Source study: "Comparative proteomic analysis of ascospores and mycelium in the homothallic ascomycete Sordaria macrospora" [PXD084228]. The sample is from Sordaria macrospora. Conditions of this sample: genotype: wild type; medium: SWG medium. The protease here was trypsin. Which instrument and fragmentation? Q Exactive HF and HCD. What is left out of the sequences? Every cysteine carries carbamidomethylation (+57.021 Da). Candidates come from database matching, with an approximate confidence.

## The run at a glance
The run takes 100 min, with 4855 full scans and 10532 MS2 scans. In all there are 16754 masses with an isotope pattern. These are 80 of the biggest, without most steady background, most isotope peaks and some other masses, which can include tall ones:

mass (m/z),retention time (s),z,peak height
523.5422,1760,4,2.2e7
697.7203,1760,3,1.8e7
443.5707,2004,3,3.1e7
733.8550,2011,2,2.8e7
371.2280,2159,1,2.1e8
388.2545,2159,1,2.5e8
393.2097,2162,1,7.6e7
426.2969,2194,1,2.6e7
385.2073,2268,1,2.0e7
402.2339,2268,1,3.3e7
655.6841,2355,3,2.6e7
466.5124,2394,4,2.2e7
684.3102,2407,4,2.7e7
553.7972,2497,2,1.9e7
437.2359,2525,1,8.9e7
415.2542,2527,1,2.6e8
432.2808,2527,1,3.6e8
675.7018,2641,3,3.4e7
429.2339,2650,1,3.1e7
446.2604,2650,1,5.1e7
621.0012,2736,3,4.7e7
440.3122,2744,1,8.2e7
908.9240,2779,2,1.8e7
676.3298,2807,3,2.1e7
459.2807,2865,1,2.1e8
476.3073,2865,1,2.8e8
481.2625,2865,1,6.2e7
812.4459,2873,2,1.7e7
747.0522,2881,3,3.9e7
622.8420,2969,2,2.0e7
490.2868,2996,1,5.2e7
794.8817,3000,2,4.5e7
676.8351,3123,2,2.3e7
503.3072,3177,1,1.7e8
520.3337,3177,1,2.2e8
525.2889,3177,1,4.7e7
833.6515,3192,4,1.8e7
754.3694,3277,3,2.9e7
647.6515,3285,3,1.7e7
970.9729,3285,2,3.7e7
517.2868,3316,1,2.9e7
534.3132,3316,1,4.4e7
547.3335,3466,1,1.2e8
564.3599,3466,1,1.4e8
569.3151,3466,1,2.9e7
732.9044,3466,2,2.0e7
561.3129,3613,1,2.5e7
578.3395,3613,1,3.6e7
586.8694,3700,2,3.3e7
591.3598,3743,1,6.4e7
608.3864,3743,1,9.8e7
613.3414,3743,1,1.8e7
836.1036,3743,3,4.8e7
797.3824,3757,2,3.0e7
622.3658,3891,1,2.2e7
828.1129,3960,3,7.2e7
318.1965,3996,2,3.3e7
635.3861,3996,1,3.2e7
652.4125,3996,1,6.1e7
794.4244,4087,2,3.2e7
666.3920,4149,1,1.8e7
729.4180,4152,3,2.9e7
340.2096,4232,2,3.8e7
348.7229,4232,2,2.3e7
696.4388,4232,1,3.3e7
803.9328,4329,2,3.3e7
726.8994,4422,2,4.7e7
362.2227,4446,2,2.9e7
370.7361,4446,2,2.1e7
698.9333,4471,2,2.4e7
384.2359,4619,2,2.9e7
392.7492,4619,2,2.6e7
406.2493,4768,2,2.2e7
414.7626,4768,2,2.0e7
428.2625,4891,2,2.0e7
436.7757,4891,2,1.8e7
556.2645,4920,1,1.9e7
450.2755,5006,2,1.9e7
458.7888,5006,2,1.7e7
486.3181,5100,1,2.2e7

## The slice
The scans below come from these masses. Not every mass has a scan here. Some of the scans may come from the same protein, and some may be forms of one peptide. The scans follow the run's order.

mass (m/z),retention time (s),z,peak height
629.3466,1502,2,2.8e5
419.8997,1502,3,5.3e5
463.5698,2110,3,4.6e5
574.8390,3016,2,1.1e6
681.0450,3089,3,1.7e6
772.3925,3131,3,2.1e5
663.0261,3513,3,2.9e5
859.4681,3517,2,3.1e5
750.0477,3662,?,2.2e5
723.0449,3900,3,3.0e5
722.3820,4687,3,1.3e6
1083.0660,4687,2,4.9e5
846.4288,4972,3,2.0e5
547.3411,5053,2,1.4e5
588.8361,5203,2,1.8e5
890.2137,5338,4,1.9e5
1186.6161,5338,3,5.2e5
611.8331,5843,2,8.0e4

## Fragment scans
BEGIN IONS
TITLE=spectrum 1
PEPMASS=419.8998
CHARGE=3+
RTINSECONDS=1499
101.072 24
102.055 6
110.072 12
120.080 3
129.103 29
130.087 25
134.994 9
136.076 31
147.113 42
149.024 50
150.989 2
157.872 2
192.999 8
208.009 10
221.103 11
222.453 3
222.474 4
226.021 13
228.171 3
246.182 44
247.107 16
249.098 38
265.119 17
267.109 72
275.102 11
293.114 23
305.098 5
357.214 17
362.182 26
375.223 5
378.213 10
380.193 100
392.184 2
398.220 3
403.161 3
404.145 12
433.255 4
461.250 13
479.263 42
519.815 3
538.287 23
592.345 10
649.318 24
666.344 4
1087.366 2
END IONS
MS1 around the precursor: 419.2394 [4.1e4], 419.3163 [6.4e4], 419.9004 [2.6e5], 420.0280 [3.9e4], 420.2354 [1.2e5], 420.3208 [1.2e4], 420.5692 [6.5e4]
Interpreted peaks:
380.19: b3
267.11: b2
246.18: y2
479.26: b4
147.11: y1
249.10: b2-H2O
136.08: immonium Y
129.10: y1-H2O
362.18: b3-H2O
130.09: y1-NH3
649.32: y5-NH3
101.07: immonium Q
538.29: y4
293.11: internal-YE
357.21: y3-H2O
265.12: internal-YE-CO
461.25: b4-H2O
110.07: immonium H
275.10: internal-YE-H2O
592.35: b5
102.06: a1
375.22: y3
666.34: y5
228.17: y2-H2O
392.18: internal-YEV
Candidate peptides: {"EHIVLQYEVK": "99%"}
From: Coatomer subunit gamma (SMACR_05435, A0A8S8ZPL8)

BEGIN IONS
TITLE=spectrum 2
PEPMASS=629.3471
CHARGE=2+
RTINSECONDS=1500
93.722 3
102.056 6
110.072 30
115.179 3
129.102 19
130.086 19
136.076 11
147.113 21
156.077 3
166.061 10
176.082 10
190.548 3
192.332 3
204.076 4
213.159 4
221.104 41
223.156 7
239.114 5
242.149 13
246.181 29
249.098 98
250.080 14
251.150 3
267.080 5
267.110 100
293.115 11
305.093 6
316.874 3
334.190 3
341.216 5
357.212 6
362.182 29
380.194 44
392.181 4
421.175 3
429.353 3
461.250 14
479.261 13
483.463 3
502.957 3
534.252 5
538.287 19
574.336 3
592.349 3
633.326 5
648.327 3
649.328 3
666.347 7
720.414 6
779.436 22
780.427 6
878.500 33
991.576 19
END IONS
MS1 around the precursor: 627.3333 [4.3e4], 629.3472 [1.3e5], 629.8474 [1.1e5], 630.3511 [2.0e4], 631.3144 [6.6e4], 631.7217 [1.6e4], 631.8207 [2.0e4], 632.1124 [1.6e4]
The same neutral mass as scan 1, at another charge and at about the same time. The peaks in common include that scan's b2, b3, b4, b5, y1, y2, y4 and y5.
Interpreted peaks:
267.11: b2
249.10: b2-H2O
380.19: b3
878.50: y7
110.07: immonium H
362.18: b3-H2O
246.18: y2
779.44: y6
147.11: y1
538.29: y4
991.58: y8
129.10: y1-H2O
130.09: y1-NH3
461.25: b4-H2O
242.15: internal-LQ
479.26: b4
136.08: immonium Y
293.12: internal-YE
223.16: internal-HI-CO
666.35: y5
357.21: y3-H2O
720.41: b6
102.06: a1
341.22: internal-VLQ
239.11: a2
392.18: internal-YEV
213.16: internal-IV
574.34: b5-H2O
649.33: y5-NH3
648.33: y5-H2O
251.15: internal-HI
421.18: internal-QYE
592.35: b5
Candidate peptides: {"EHIVLQYEVK": "99%"}
From: Coatomer subunit gamma (SMACR_05435, A0A8S8ZPL8)

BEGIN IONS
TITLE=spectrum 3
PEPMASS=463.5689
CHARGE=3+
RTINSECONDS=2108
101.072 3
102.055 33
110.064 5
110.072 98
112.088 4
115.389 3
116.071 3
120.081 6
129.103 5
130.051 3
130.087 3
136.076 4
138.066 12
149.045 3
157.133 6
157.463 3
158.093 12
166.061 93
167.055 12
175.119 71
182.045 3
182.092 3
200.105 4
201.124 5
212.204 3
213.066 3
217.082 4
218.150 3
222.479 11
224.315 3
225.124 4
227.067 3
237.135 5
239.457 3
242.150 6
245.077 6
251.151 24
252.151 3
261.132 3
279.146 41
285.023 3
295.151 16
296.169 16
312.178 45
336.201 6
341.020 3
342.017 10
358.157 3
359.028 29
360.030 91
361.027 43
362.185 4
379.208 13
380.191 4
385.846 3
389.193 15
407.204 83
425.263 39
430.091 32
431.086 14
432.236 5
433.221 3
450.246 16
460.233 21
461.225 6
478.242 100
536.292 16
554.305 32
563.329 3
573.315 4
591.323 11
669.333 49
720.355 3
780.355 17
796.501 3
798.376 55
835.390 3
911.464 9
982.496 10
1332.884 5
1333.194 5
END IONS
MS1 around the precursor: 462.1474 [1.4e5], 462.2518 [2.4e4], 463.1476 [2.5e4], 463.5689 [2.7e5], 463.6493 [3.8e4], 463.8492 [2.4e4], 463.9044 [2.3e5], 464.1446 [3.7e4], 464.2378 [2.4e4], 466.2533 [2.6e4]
Interpreted peaks: none
Candidate peptides: none found

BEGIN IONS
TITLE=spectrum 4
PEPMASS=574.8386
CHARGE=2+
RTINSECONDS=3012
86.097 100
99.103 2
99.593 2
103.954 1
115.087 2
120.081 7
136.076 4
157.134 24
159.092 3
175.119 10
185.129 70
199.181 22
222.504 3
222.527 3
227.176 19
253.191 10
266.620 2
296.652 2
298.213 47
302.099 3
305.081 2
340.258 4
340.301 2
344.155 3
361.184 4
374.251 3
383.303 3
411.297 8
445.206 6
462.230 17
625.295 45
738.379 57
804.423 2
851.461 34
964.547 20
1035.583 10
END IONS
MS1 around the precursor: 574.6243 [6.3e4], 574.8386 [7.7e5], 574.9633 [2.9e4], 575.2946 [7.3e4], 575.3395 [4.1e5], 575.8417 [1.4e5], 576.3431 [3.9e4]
Interpreted peaks:
86.10: immonium L/I
185.13: b2
738.38: y6
298.21: b3
625.30: y5
851.46: y7
157.13: a2
199.18: internal-LL-CO
964.55: y8
227.18: internal-LL
462.23: y4
175.12: y1
1035.58: y9
411.30: b4
445.21: y4-NH3
361.18: y3
340.26: internal-LLL
136.08: immonium Y
383.30: a4
344.16: y3-NH3
Candidate peptides: {"IALLLYTGER": "99%"}
From: Coatomer subunit gamma (SMACR_05435, A0A8S8ZPL8)

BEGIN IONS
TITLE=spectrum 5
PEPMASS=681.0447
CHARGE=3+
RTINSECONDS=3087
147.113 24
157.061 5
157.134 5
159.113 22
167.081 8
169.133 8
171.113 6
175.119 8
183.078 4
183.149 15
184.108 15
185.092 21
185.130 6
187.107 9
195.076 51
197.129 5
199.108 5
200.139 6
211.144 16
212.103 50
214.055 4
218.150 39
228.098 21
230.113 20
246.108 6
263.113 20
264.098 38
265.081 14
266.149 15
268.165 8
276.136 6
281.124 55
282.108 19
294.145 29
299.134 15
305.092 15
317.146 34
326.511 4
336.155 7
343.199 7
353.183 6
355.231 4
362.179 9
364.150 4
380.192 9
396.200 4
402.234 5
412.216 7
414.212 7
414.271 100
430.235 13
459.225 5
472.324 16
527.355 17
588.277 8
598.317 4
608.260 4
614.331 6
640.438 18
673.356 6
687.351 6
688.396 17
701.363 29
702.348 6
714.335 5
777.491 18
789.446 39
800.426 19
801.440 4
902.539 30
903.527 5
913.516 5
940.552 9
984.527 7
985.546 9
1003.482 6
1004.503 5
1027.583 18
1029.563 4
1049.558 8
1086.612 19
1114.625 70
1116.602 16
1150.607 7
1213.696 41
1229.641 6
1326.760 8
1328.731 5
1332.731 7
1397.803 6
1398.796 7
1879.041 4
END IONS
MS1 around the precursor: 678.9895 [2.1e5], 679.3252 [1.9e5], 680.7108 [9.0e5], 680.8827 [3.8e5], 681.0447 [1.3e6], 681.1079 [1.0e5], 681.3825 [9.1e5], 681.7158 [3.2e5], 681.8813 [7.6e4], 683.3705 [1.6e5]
Interpreted peaks:
414.27: y4
1114.63: y10
281.12: b3-H2O
195.08: b2-NH3
212.10: b2
1213.70: y11
218.15: y2
317.15: internal-SSAA
147.11: y1
159.11: y3++
228.10: internal-SSA-H2O
185.09: internal-PS
230.11: internal-SAA
282.11: b3-NH3
777.49: y7
640.44: y6
1027.58: y9
527.36: y5
211.14: internal-LP
184.11: a2
183.15: internal-LP-CO
299.13: b3
380.19: b4-H2O
940.55: y8
187.11: internal-SV
169.13: internal-PV-CO
167.08: internal-PS-H2O
268.17: internal-PVA
1326.76: y12
343.20: internal-SAAL
414.21: internal-YHL
1398.80: y13 isotope
171.11: internal-VA
185.13: internal-AL
200.14: y2-H2O
246.11: internal-SSA
1397.80: y13
714.34: b8
197.13: internal-PV
157.13: internal-AL-CO
355.23: internal-AALV
Candidate peptides: {"NPSVSSAALVSSYHLLPVAK with an M+1 precursor": "99%"}
From: Coatomer subunit gamma (SMACR_05435, A0A8S8ZPL8)

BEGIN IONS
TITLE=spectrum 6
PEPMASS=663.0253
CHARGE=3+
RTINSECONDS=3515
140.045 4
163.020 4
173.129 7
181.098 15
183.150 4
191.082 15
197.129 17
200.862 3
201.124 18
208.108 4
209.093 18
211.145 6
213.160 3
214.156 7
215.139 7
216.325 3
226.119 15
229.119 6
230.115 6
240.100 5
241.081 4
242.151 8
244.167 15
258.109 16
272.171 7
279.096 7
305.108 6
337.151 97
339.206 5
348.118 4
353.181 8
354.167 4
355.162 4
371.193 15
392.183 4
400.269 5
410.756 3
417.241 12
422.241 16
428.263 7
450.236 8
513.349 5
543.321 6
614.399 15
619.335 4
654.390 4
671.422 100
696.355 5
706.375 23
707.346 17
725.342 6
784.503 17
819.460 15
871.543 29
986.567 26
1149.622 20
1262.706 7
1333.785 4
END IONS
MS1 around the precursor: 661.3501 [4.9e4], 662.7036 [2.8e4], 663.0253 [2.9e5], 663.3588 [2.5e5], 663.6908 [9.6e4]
Interpreted peaks:
671.42: y6
337.15: b3-H2O
871.54: y8
986.57: y9
1149.62: y10
201.12: internal-SI
209.09: b2-H2O
784.50: y7
197.13: internal-TL-H2O
707.35: b6-H2O
258.11: internal-QE
244.17: y2
226.12: internal-PQ
614.40: y5
371.19: internal-IQE
450.24: b4-H2O
242.15: internal-QI
353.18: internal-IQE-H2O
1262.71: y11
215.14: internal-TL
173.13: internal-SI-CO
214.16: internal-QI-CO
279.10: internal-YD
428.26: internal-GTLR
725.34: b6
230.12: internal-QE-CO
339.21: internal-PQI
513.35: y4
400.27: y3
240.10: internal-QE-H2O
654.39: y6-NH3
392.18: internal-LYD
355.16: b3
Candidate peptides: {"EPQIQELYDSIGTLRPK": "99%"}
From: Vacuolar protein sorting-associated protein 27 (SMACR_06189, A0A8S8ZTN2)

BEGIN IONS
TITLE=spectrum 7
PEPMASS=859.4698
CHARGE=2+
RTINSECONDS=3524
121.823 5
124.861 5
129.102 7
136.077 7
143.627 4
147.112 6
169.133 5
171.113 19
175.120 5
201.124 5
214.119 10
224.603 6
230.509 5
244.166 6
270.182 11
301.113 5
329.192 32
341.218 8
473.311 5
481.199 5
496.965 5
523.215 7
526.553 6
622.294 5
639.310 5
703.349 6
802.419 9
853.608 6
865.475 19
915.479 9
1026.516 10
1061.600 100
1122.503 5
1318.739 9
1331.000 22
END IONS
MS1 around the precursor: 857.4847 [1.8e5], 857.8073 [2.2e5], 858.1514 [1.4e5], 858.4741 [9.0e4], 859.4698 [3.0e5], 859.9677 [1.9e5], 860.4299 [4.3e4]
Interpreted peaks:
1061.60: y10
865.48: y8
214.12: b2
1318.74: y13
129.10: y1-H2O
147.11: y1
201.12: internal-SL
639.31: b7-H2O
473.31: y4
301.11: internal-NGE
Candidate peptides: {"VNGEGSLPVSAFSNVLK": "90%"}
From: Coatomer subunit gamma (SMACR_05435, A0A8S8ZPL8)

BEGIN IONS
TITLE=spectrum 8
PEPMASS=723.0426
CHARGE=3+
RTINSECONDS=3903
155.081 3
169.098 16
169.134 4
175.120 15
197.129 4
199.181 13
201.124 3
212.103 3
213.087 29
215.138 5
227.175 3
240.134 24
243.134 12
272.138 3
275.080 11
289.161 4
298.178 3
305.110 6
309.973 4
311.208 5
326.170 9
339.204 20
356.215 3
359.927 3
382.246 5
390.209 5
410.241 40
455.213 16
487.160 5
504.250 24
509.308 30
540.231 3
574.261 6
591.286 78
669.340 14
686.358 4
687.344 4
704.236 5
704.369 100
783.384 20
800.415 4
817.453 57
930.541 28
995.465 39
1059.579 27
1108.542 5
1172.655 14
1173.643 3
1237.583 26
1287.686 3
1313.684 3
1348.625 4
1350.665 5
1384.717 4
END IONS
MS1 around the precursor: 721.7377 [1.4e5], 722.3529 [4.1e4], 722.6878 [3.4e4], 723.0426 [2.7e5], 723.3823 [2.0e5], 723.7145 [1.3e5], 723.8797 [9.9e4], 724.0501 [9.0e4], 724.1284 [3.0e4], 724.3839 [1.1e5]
Interpreted peaks:
704.37: y6
591.29: y5
817.45: y7
410.24: b5
995.47: b10
509.31: b6
213.09: internal-PD
930.54: y8
1059.58: y9
1237.58: b12
240.13: b3
504.25: y4
339.20: b4
783.38: b8
455.21: internal-PDIE
169.10: b2
175.12: y1
669.34: b7
1172.66: y10
199.18: internal-LL-CO
243.13: internal-IE
275.08: internal-CN
326.17: internal-PDI
574.26: y5-NH3
382.25: a5
311.21: a4
215.14: internal-IE-CO
487.16: internal-CNPD
1350.67: b13
1108.54: b11
390.21: y3
686.36: y6-H2O
687.34: y6-NH3
289.16: y2
800.42: y7-NH3
201.12: internal-IS
227.18: internal-LL
272.14: y2-NH3
1287.69: y11
212.10: internal-NP
Candidate peptides: {"PAAVAVCNPDIELLISNTNR": "99%"}
From: Coatomer subunit gamma (SMACR_05435, A0A8S8ZPL8)

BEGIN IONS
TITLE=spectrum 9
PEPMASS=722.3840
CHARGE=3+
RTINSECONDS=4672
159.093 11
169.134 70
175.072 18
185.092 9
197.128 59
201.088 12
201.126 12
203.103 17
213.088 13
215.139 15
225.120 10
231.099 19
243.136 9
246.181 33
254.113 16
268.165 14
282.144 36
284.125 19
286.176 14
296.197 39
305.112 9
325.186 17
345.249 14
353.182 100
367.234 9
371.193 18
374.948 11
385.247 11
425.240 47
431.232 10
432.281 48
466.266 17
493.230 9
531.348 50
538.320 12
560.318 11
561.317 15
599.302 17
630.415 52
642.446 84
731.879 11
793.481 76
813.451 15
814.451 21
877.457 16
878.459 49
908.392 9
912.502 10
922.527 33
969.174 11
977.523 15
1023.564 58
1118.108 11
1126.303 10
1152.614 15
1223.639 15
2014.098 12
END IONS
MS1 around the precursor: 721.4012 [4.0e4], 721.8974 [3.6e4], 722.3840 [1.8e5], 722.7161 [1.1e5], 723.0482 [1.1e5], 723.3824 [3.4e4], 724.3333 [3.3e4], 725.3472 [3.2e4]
Interpreted peaks:
353.18: b4-H2O
793.48: y7
169.13: internal-PV-CO
197.13: internal-PV
1023.56: y9
630.42: y6
531.35: y5
432.28: y4
425.24: internal-PVVE
296.20: internal-PVV
922.53: y8
246.18: y2
231.10: internal-TE
175.07: b2
371.19: b4
599.30: b6
203.10: internal-TE-CO
254.11: b3-H2O
1223.64: y11
1152.61: y10
215.14: internal-LT
345.25: y3
268.17: internal-VVS-H2O
286.18: internal-VVS
213.09: internal-TE-H2O
201.09: internal-EA
538.32: internal-PVVEL
385.25: internal-VVSV
243.14: internal-EL
185.09: internal-SP
493.23: internal-TEYV
Candidate peptides: {"SSPVVELTEAETEYVVSVVK": "99%"}
From: Coatomer subunit gamma (SMACR_05435, A0A8S8ZPL8)

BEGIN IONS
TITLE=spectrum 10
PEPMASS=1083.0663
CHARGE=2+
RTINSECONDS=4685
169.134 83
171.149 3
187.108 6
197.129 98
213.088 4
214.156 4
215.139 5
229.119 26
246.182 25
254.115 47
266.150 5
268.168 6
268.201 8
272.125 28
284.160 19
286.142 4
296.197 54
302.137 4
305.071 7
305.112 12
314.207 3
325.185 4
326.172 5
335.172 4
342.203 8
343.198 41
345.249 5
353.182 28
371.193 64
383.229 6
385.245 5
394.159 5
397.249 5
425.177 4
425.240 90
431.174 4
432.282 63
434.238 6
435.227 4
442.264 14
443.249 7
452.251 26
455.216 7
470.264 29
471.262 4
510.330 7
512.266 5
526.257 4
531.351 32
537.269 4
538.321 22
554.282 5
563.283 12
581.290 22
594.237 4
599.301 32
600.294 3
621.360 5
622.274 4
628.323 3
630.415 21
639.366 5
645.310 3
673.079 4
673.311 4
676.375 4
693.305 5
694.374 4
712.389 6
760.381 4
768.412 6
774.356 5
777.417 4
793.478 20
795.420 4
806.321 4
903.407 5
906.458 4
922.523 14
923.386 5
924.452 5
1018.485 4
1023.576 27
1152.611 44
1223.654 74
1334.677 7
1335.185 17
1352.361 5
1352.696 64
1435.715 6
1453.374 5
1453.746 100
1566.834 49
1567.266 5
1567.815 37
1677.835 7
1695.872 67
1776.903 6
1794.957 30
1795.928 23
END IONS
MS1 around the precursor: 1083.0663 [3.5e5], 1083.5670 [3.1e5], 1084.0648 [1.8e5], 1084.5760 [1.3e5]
The same neutral mass as scan 9, in a different charge state and at about the same time. Recurring here: that scan's y4, y5, y6, y7, y8, y9, y10 and y11.
Interpreted peaks:
1453.75: y13
197.13: internal-PV
425.24: internal-PVVE
169.13: internal-PV-CO
1223.65: y11
1695.87: y15
1352.70: y12
371.19: b4
432.28: y4
296.20: internal-PVV
1566.83: y14
254.12: b3-H2O
1152.61: y10
343.20: a4
599.30: b6
531.35: y5
1794.96: y16
470.26: b5
353.18: b4-H2O
272.13: b3
1023.58: y9
229.12: internal-VE
452.25: b5-H2O
246.18: y2
538.32: internal-PVVEL
581.29: b6-H2O
630.42: y6
793.48: y7
284.16: internal-SPV
922.52: y8
442.26: a5
342.20: internal-VEL
1334.68: y12-H2O
443.25: internal-VELT
383.23: internal-SPVV
712.39: b7
187.11: internal-VS
345.25: y3
215.14: internal-LT
394.16: internal-TEY
385.25: internal-VVSV
266.15: internal-SPV-H2O
694.37: b7-H2O
795.42: b8-H2O
302.14: internal-TEA
Candidate peptides: {"SSPVVELTEAETEYVVSVVK": "99%"}
From: Coatomer subunit gamma (SMACR_05435, A0A8S8ZPL8)

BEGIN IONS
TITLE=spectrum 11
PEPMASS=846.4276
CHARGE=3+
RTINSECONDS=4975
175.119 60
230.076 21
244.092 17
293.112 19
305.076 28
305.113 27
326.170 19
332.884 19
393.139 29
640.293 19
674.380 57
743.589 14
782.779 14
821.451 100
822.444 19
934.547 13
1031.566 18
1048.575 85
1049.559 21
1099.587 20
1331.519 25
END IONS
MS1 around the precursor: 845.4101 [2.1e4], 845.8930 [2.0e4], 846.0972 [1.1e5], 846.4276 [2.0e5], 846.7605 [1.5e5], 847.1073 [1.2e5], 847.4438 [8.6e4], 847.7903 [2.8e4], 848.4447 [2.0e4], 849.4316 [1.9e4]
Interpreted peaks:
821.45: y7
1048.58: y9
175.12: y1
674.38: y6
393.14: b3
230.08: b2
640.29: internal-PVEAEN
293.11: internal-YE
326.17: internal-PVE
244.09: internal-EN
Candidate peptides: {"NDYELTPVEAENINLFATLVDR with an M+1 precursor": "85%", "something else": "15%"}
From: Vacuolar protein sorting-associated protein 27 (SMACR_06189, A0A8S8ZTN2)

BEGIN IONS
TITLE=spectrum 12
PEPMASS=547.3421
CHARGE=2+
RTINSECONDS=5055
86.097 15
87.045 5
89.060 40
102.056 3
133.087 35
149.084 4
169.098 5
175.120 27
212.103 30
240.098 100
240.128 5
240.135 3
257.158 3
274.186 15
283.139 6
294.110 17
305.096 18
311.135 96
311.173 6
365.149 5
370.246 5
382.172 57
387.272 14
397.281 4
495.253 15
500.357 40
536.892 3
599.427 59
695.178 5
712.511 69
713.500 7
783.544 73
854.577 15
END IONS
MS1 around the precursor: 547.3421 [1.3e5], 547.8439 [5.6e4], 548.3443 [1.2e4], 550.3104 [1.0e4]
Interpreted peaks:
240.10: b2
311.14: b3
783.54: y7
712.51: y6
599.43: y5
382.17: b4
500.36: y4
212.10: a2
175.12: y1
294.11: b3-NH3
495.25: b5
854.58: y8
86.10: immonium L/I
274.19: y2
387.27: y3
283.14: a3
370.25: y3-NH3
169.10: internal-PA
365.15: b4-NH3
397.28: internal-ALVL
257.16: y2-NH3
240.14: internal-PAA
Candidate peptides: {"(fo)-NPAALVLLVR": "85%", "something else": "15%"}
From: Coatomer subunit gamma (SMACR_05435, A0A8S8ZPL8)

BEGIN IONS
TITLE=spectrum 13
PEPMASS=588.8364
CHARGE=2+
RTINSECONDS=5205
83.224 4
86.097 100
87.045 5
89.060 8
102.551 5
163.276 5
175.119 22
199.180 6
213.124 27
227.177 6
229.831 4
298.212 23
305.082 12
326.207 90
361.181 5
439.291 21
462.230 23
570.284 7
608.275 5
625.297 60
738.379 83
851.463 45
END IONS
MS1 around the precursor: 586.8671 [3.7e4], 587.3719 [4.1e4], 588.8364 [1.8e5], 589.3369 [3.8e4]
Relative to scan 4, the neutral mass is about 28.00 Da heavier. Recurring here: scan 4's y1, y3, y4, y5, y6 and y7. Shifted by that mass: scan 4's b2 to 213.12, b3 to 326.21, b4 to 439.29.
Interpreted peaks:
86.10: immonium L/I
326.21: b3
738.38: y6
625.30: y5
851.46: y7
213.12: b2
298.21: a3
462.23: y4
175.12: y1
439.29: b4
227.18: internal-LL
199.18: internal-LL-CO
361.18: y3
Candidate peptides: {"(fo)-IALLLYTGER": "90%"}
From: Coatomer subunit gamma (SMACR_05435, A0A8S8ZPL8)

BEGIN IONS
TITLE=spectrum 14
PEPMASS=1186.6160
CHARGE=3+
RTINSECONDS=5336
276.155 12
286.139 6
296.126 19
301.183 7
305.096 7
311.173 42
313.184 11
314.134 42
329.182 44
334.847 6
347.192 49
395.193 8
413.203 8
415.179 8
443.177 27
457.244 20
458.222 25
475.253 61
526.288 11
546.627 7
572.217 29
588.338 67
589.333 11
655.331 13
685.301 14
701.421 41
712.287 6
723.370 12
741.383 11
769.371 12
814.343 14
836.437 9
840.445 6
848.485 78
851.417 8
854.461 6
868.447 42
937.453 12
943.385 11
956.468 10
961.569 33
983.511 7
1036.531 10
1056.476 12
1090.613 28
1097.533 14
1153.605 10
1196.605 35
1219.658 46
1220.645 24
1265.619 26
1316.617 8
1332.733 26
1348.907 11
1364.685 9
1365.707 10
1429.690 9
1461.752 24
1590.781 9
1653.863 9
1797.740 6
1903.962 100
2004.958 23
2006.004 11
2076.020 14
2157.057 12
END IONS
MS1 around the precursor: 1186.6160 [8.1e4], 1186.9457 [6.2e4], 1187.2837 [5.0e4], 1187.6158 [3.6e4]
Interpreted peaks:
1903.96: y16
848.49: y7
588.34: y5
475.25: y4
347.19: y3
1219.66: y10
329.18: b3
314.13: internal-PDT
311.17: b3-H2O
701.42: y6
1196.61: b11
961.57: y8
572.22: internal-PSEEE
1090.61: y9
443.18: internal-PSEE
1265.62: b12-H2O
1332.73: y11
458.22: y4-NH3
457.24: y4-H2O
296.13: internal-PDT-H2O
1097.53: b10
685.30: internal-PSEEEL
2076.02: y18
655.33: internal-PDTVLE
723.37: b7-H2O
276.16: y2
2157.06: y19-H2O
741.38: b7
526.29: internal-PDTVL
313.18: internal-IQA
1365.71: b13-NH3
1364.69: b13-H2O
836.44: b8-H2O
1653.86: b16
413.20: internal-PDTV
415.18: internal-TPSE
851.42: y14-H2O++
301.18: a3
983.51: b9
854.46: b8
286.14: internal-TPS
Candidate peptides: {"NTLPDTVLENVSVVATPSEEELEELFIIQAEK with an M+1 precursor": "99%"}
From: Coatomer subunit gamma (SMACR_05435, A0A8S8ZPL8)

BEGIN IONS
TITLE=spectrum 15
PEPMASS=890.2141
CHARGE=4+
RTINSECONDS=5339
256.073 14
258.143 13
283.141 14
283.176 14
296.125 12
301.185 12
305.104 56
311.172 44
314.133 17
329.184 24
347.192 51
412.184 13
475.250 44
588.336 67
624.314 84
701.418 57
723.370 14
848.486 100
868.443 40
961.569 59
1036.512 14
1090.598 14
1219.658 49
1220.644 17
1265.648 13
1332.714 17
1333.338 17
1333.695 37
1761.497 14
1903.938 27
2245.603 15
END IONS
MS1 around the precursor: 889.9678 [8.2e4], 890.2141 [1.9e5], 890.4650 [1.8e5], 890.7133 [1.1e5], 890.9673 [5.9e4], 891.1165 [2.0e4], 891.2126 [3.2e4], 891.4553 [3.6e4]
Interpreted peaks:
848.49: y7
588.34: y5
961.57: y8
701.42: y6
347.19: y3
1219.66: y10
311.17: b3-H2O
475.25: y4
1903.94: y16
329.18: b3
1332.71: y11
314.13: internal-PDT
1090.60: y9
723.37: b7-H2O
1265.65: b12-H2O
258.14: y2-H2O
296.13: internal-PDT-H2O
301.19: a3
Candidate peptides: {"NTLPDTVLENVSVVATPSEEELEELFIIQAEK with an M+1 precursor": "85%", "something else": "15%"}
From: Coatomer subunit gamma (SMACR_05435, A0A8S8ZPL8)

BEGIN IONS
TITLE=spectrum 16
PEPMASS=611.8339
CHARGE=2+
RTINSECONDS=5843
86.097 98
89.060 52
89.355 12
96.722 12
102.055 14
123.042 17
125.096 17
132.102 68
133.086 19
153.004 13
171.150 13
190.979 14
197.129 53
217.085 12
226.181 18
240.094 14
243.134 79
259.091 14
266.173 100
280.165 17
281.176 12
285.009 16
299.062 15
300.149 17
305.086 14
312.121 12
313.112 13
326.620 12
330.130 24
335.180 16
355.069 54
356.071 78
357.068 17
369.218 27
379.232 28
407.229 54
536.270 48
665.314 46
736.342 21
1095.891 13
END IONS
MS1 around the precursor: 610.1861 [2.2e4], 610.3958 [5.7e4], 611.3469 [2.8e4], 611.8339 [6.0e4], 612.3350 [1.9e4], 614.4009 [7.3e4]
Interpreted peaks:
86.10: immonium L/I
243.13: y2-H2O
132.10: y1
407.23: b4
536.27: b5
665.31: b6
379.23: a4
330.13: internal-EEA
280.17: a3
102.06: immonium E
312.12: internal-EEA-H2O
Candidate peptides: {"(pyro)-QPVVEEALIEL": "99%"}
From: Vacuolar protein sorting-associated protein 27 (SMACR_06189, A0A8S8ZTN2)

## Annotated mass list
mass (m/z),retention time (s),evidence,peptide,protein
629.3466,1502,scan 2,EHIVLQYEVK,Coatomer subunit gamma (A0A8S8ZPL8)
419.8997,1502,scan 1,EHIVLQYEVK,Coatomer subunit gamma (A0A8S8ZPL8)
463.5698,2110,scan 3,unlabelled,-
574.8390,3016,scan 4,IALLLYTGER,Coatomer subunit gamma (A0A8S8ZPL8)
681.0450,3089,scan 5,NPSVSSAALVSSYHLLPVAK with an M+1 precursor,Coatomer subunit gamma (A0A8S8ZPL8)
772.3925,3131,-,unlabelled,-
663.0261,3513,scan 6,EPQIQELYDSIGTLRPK,Vacuolar protein sorting-associated protein 27 (A0A8S8ZTN2)
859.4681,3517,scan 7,VNGEGSLPVSAFSNVLK,Coatomer subunit gamma (A0A8S8ZPL8)
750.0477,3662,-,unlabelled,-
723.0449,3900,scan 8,PAAVAVCNPDIELLISNTNR,Coatomer subunit gamma (A0A8S8ZPL8)
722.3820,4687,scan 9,SSPVVELTEAETEYVVSVVK,Coatomer subunit gamma (A0A8S8ZPL8)
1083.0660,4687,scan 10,SSPVVELTEAETEYVVSVVK,Coatomer subunit gamma (A0A8S8ZPL8)
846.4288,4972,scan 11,NDYELTPVEAENINLFATLVDR with an M+1 precursor,Vacuolar protein sorting-associated protein 27 (A0A8S8ZTN2)
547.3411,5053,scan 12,(fo)-NPAALVLLVR,Coatomer subunit gamma (A0A8S8ZPL8)
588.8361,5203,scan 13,(fo)-IALLLYTGER,Coatomer subunit gamma (A0A8S8ZPL8)
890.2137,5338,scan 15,NTLPDTVLENVSVVATPSEEELEELFIIQAEK with an M+1 precursor,Coatomer subunit gamma (A0A8S8ZPL8)
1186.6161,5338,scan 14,NTLPDTVLENVSVVATPSEEELEELFIIQAEK with an M+1 precursor,Coatomer subunit gamma (A0A8S8ZPL8)
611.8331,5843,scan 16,(pyro)-QPVVEEALIEL,Vacuolar protein sorting-associated protein 27 (A0A8S8ZTN2)

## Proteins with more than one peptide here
- Scans 1, 2, 4, 5, 7, 8, 9, 10, 12, 13, 14 and 15: 8 peptides of Coatomer subunit gamma (SMACR_05435, A0A8S8ZPL8). These scans cover residues 46-55, 148-167, 243-252, 336-355, 672-691, 696-737 and 753-769 of its 916 residues.
- Scans 6, 11 and 16: 3 peptides of Vacuolar protein sorting-associated protein 27 (SMACR_06189, A0A8S8ZTN2). These scans cover residues 365-386, 398-414 and 712-722 of its 722 residues.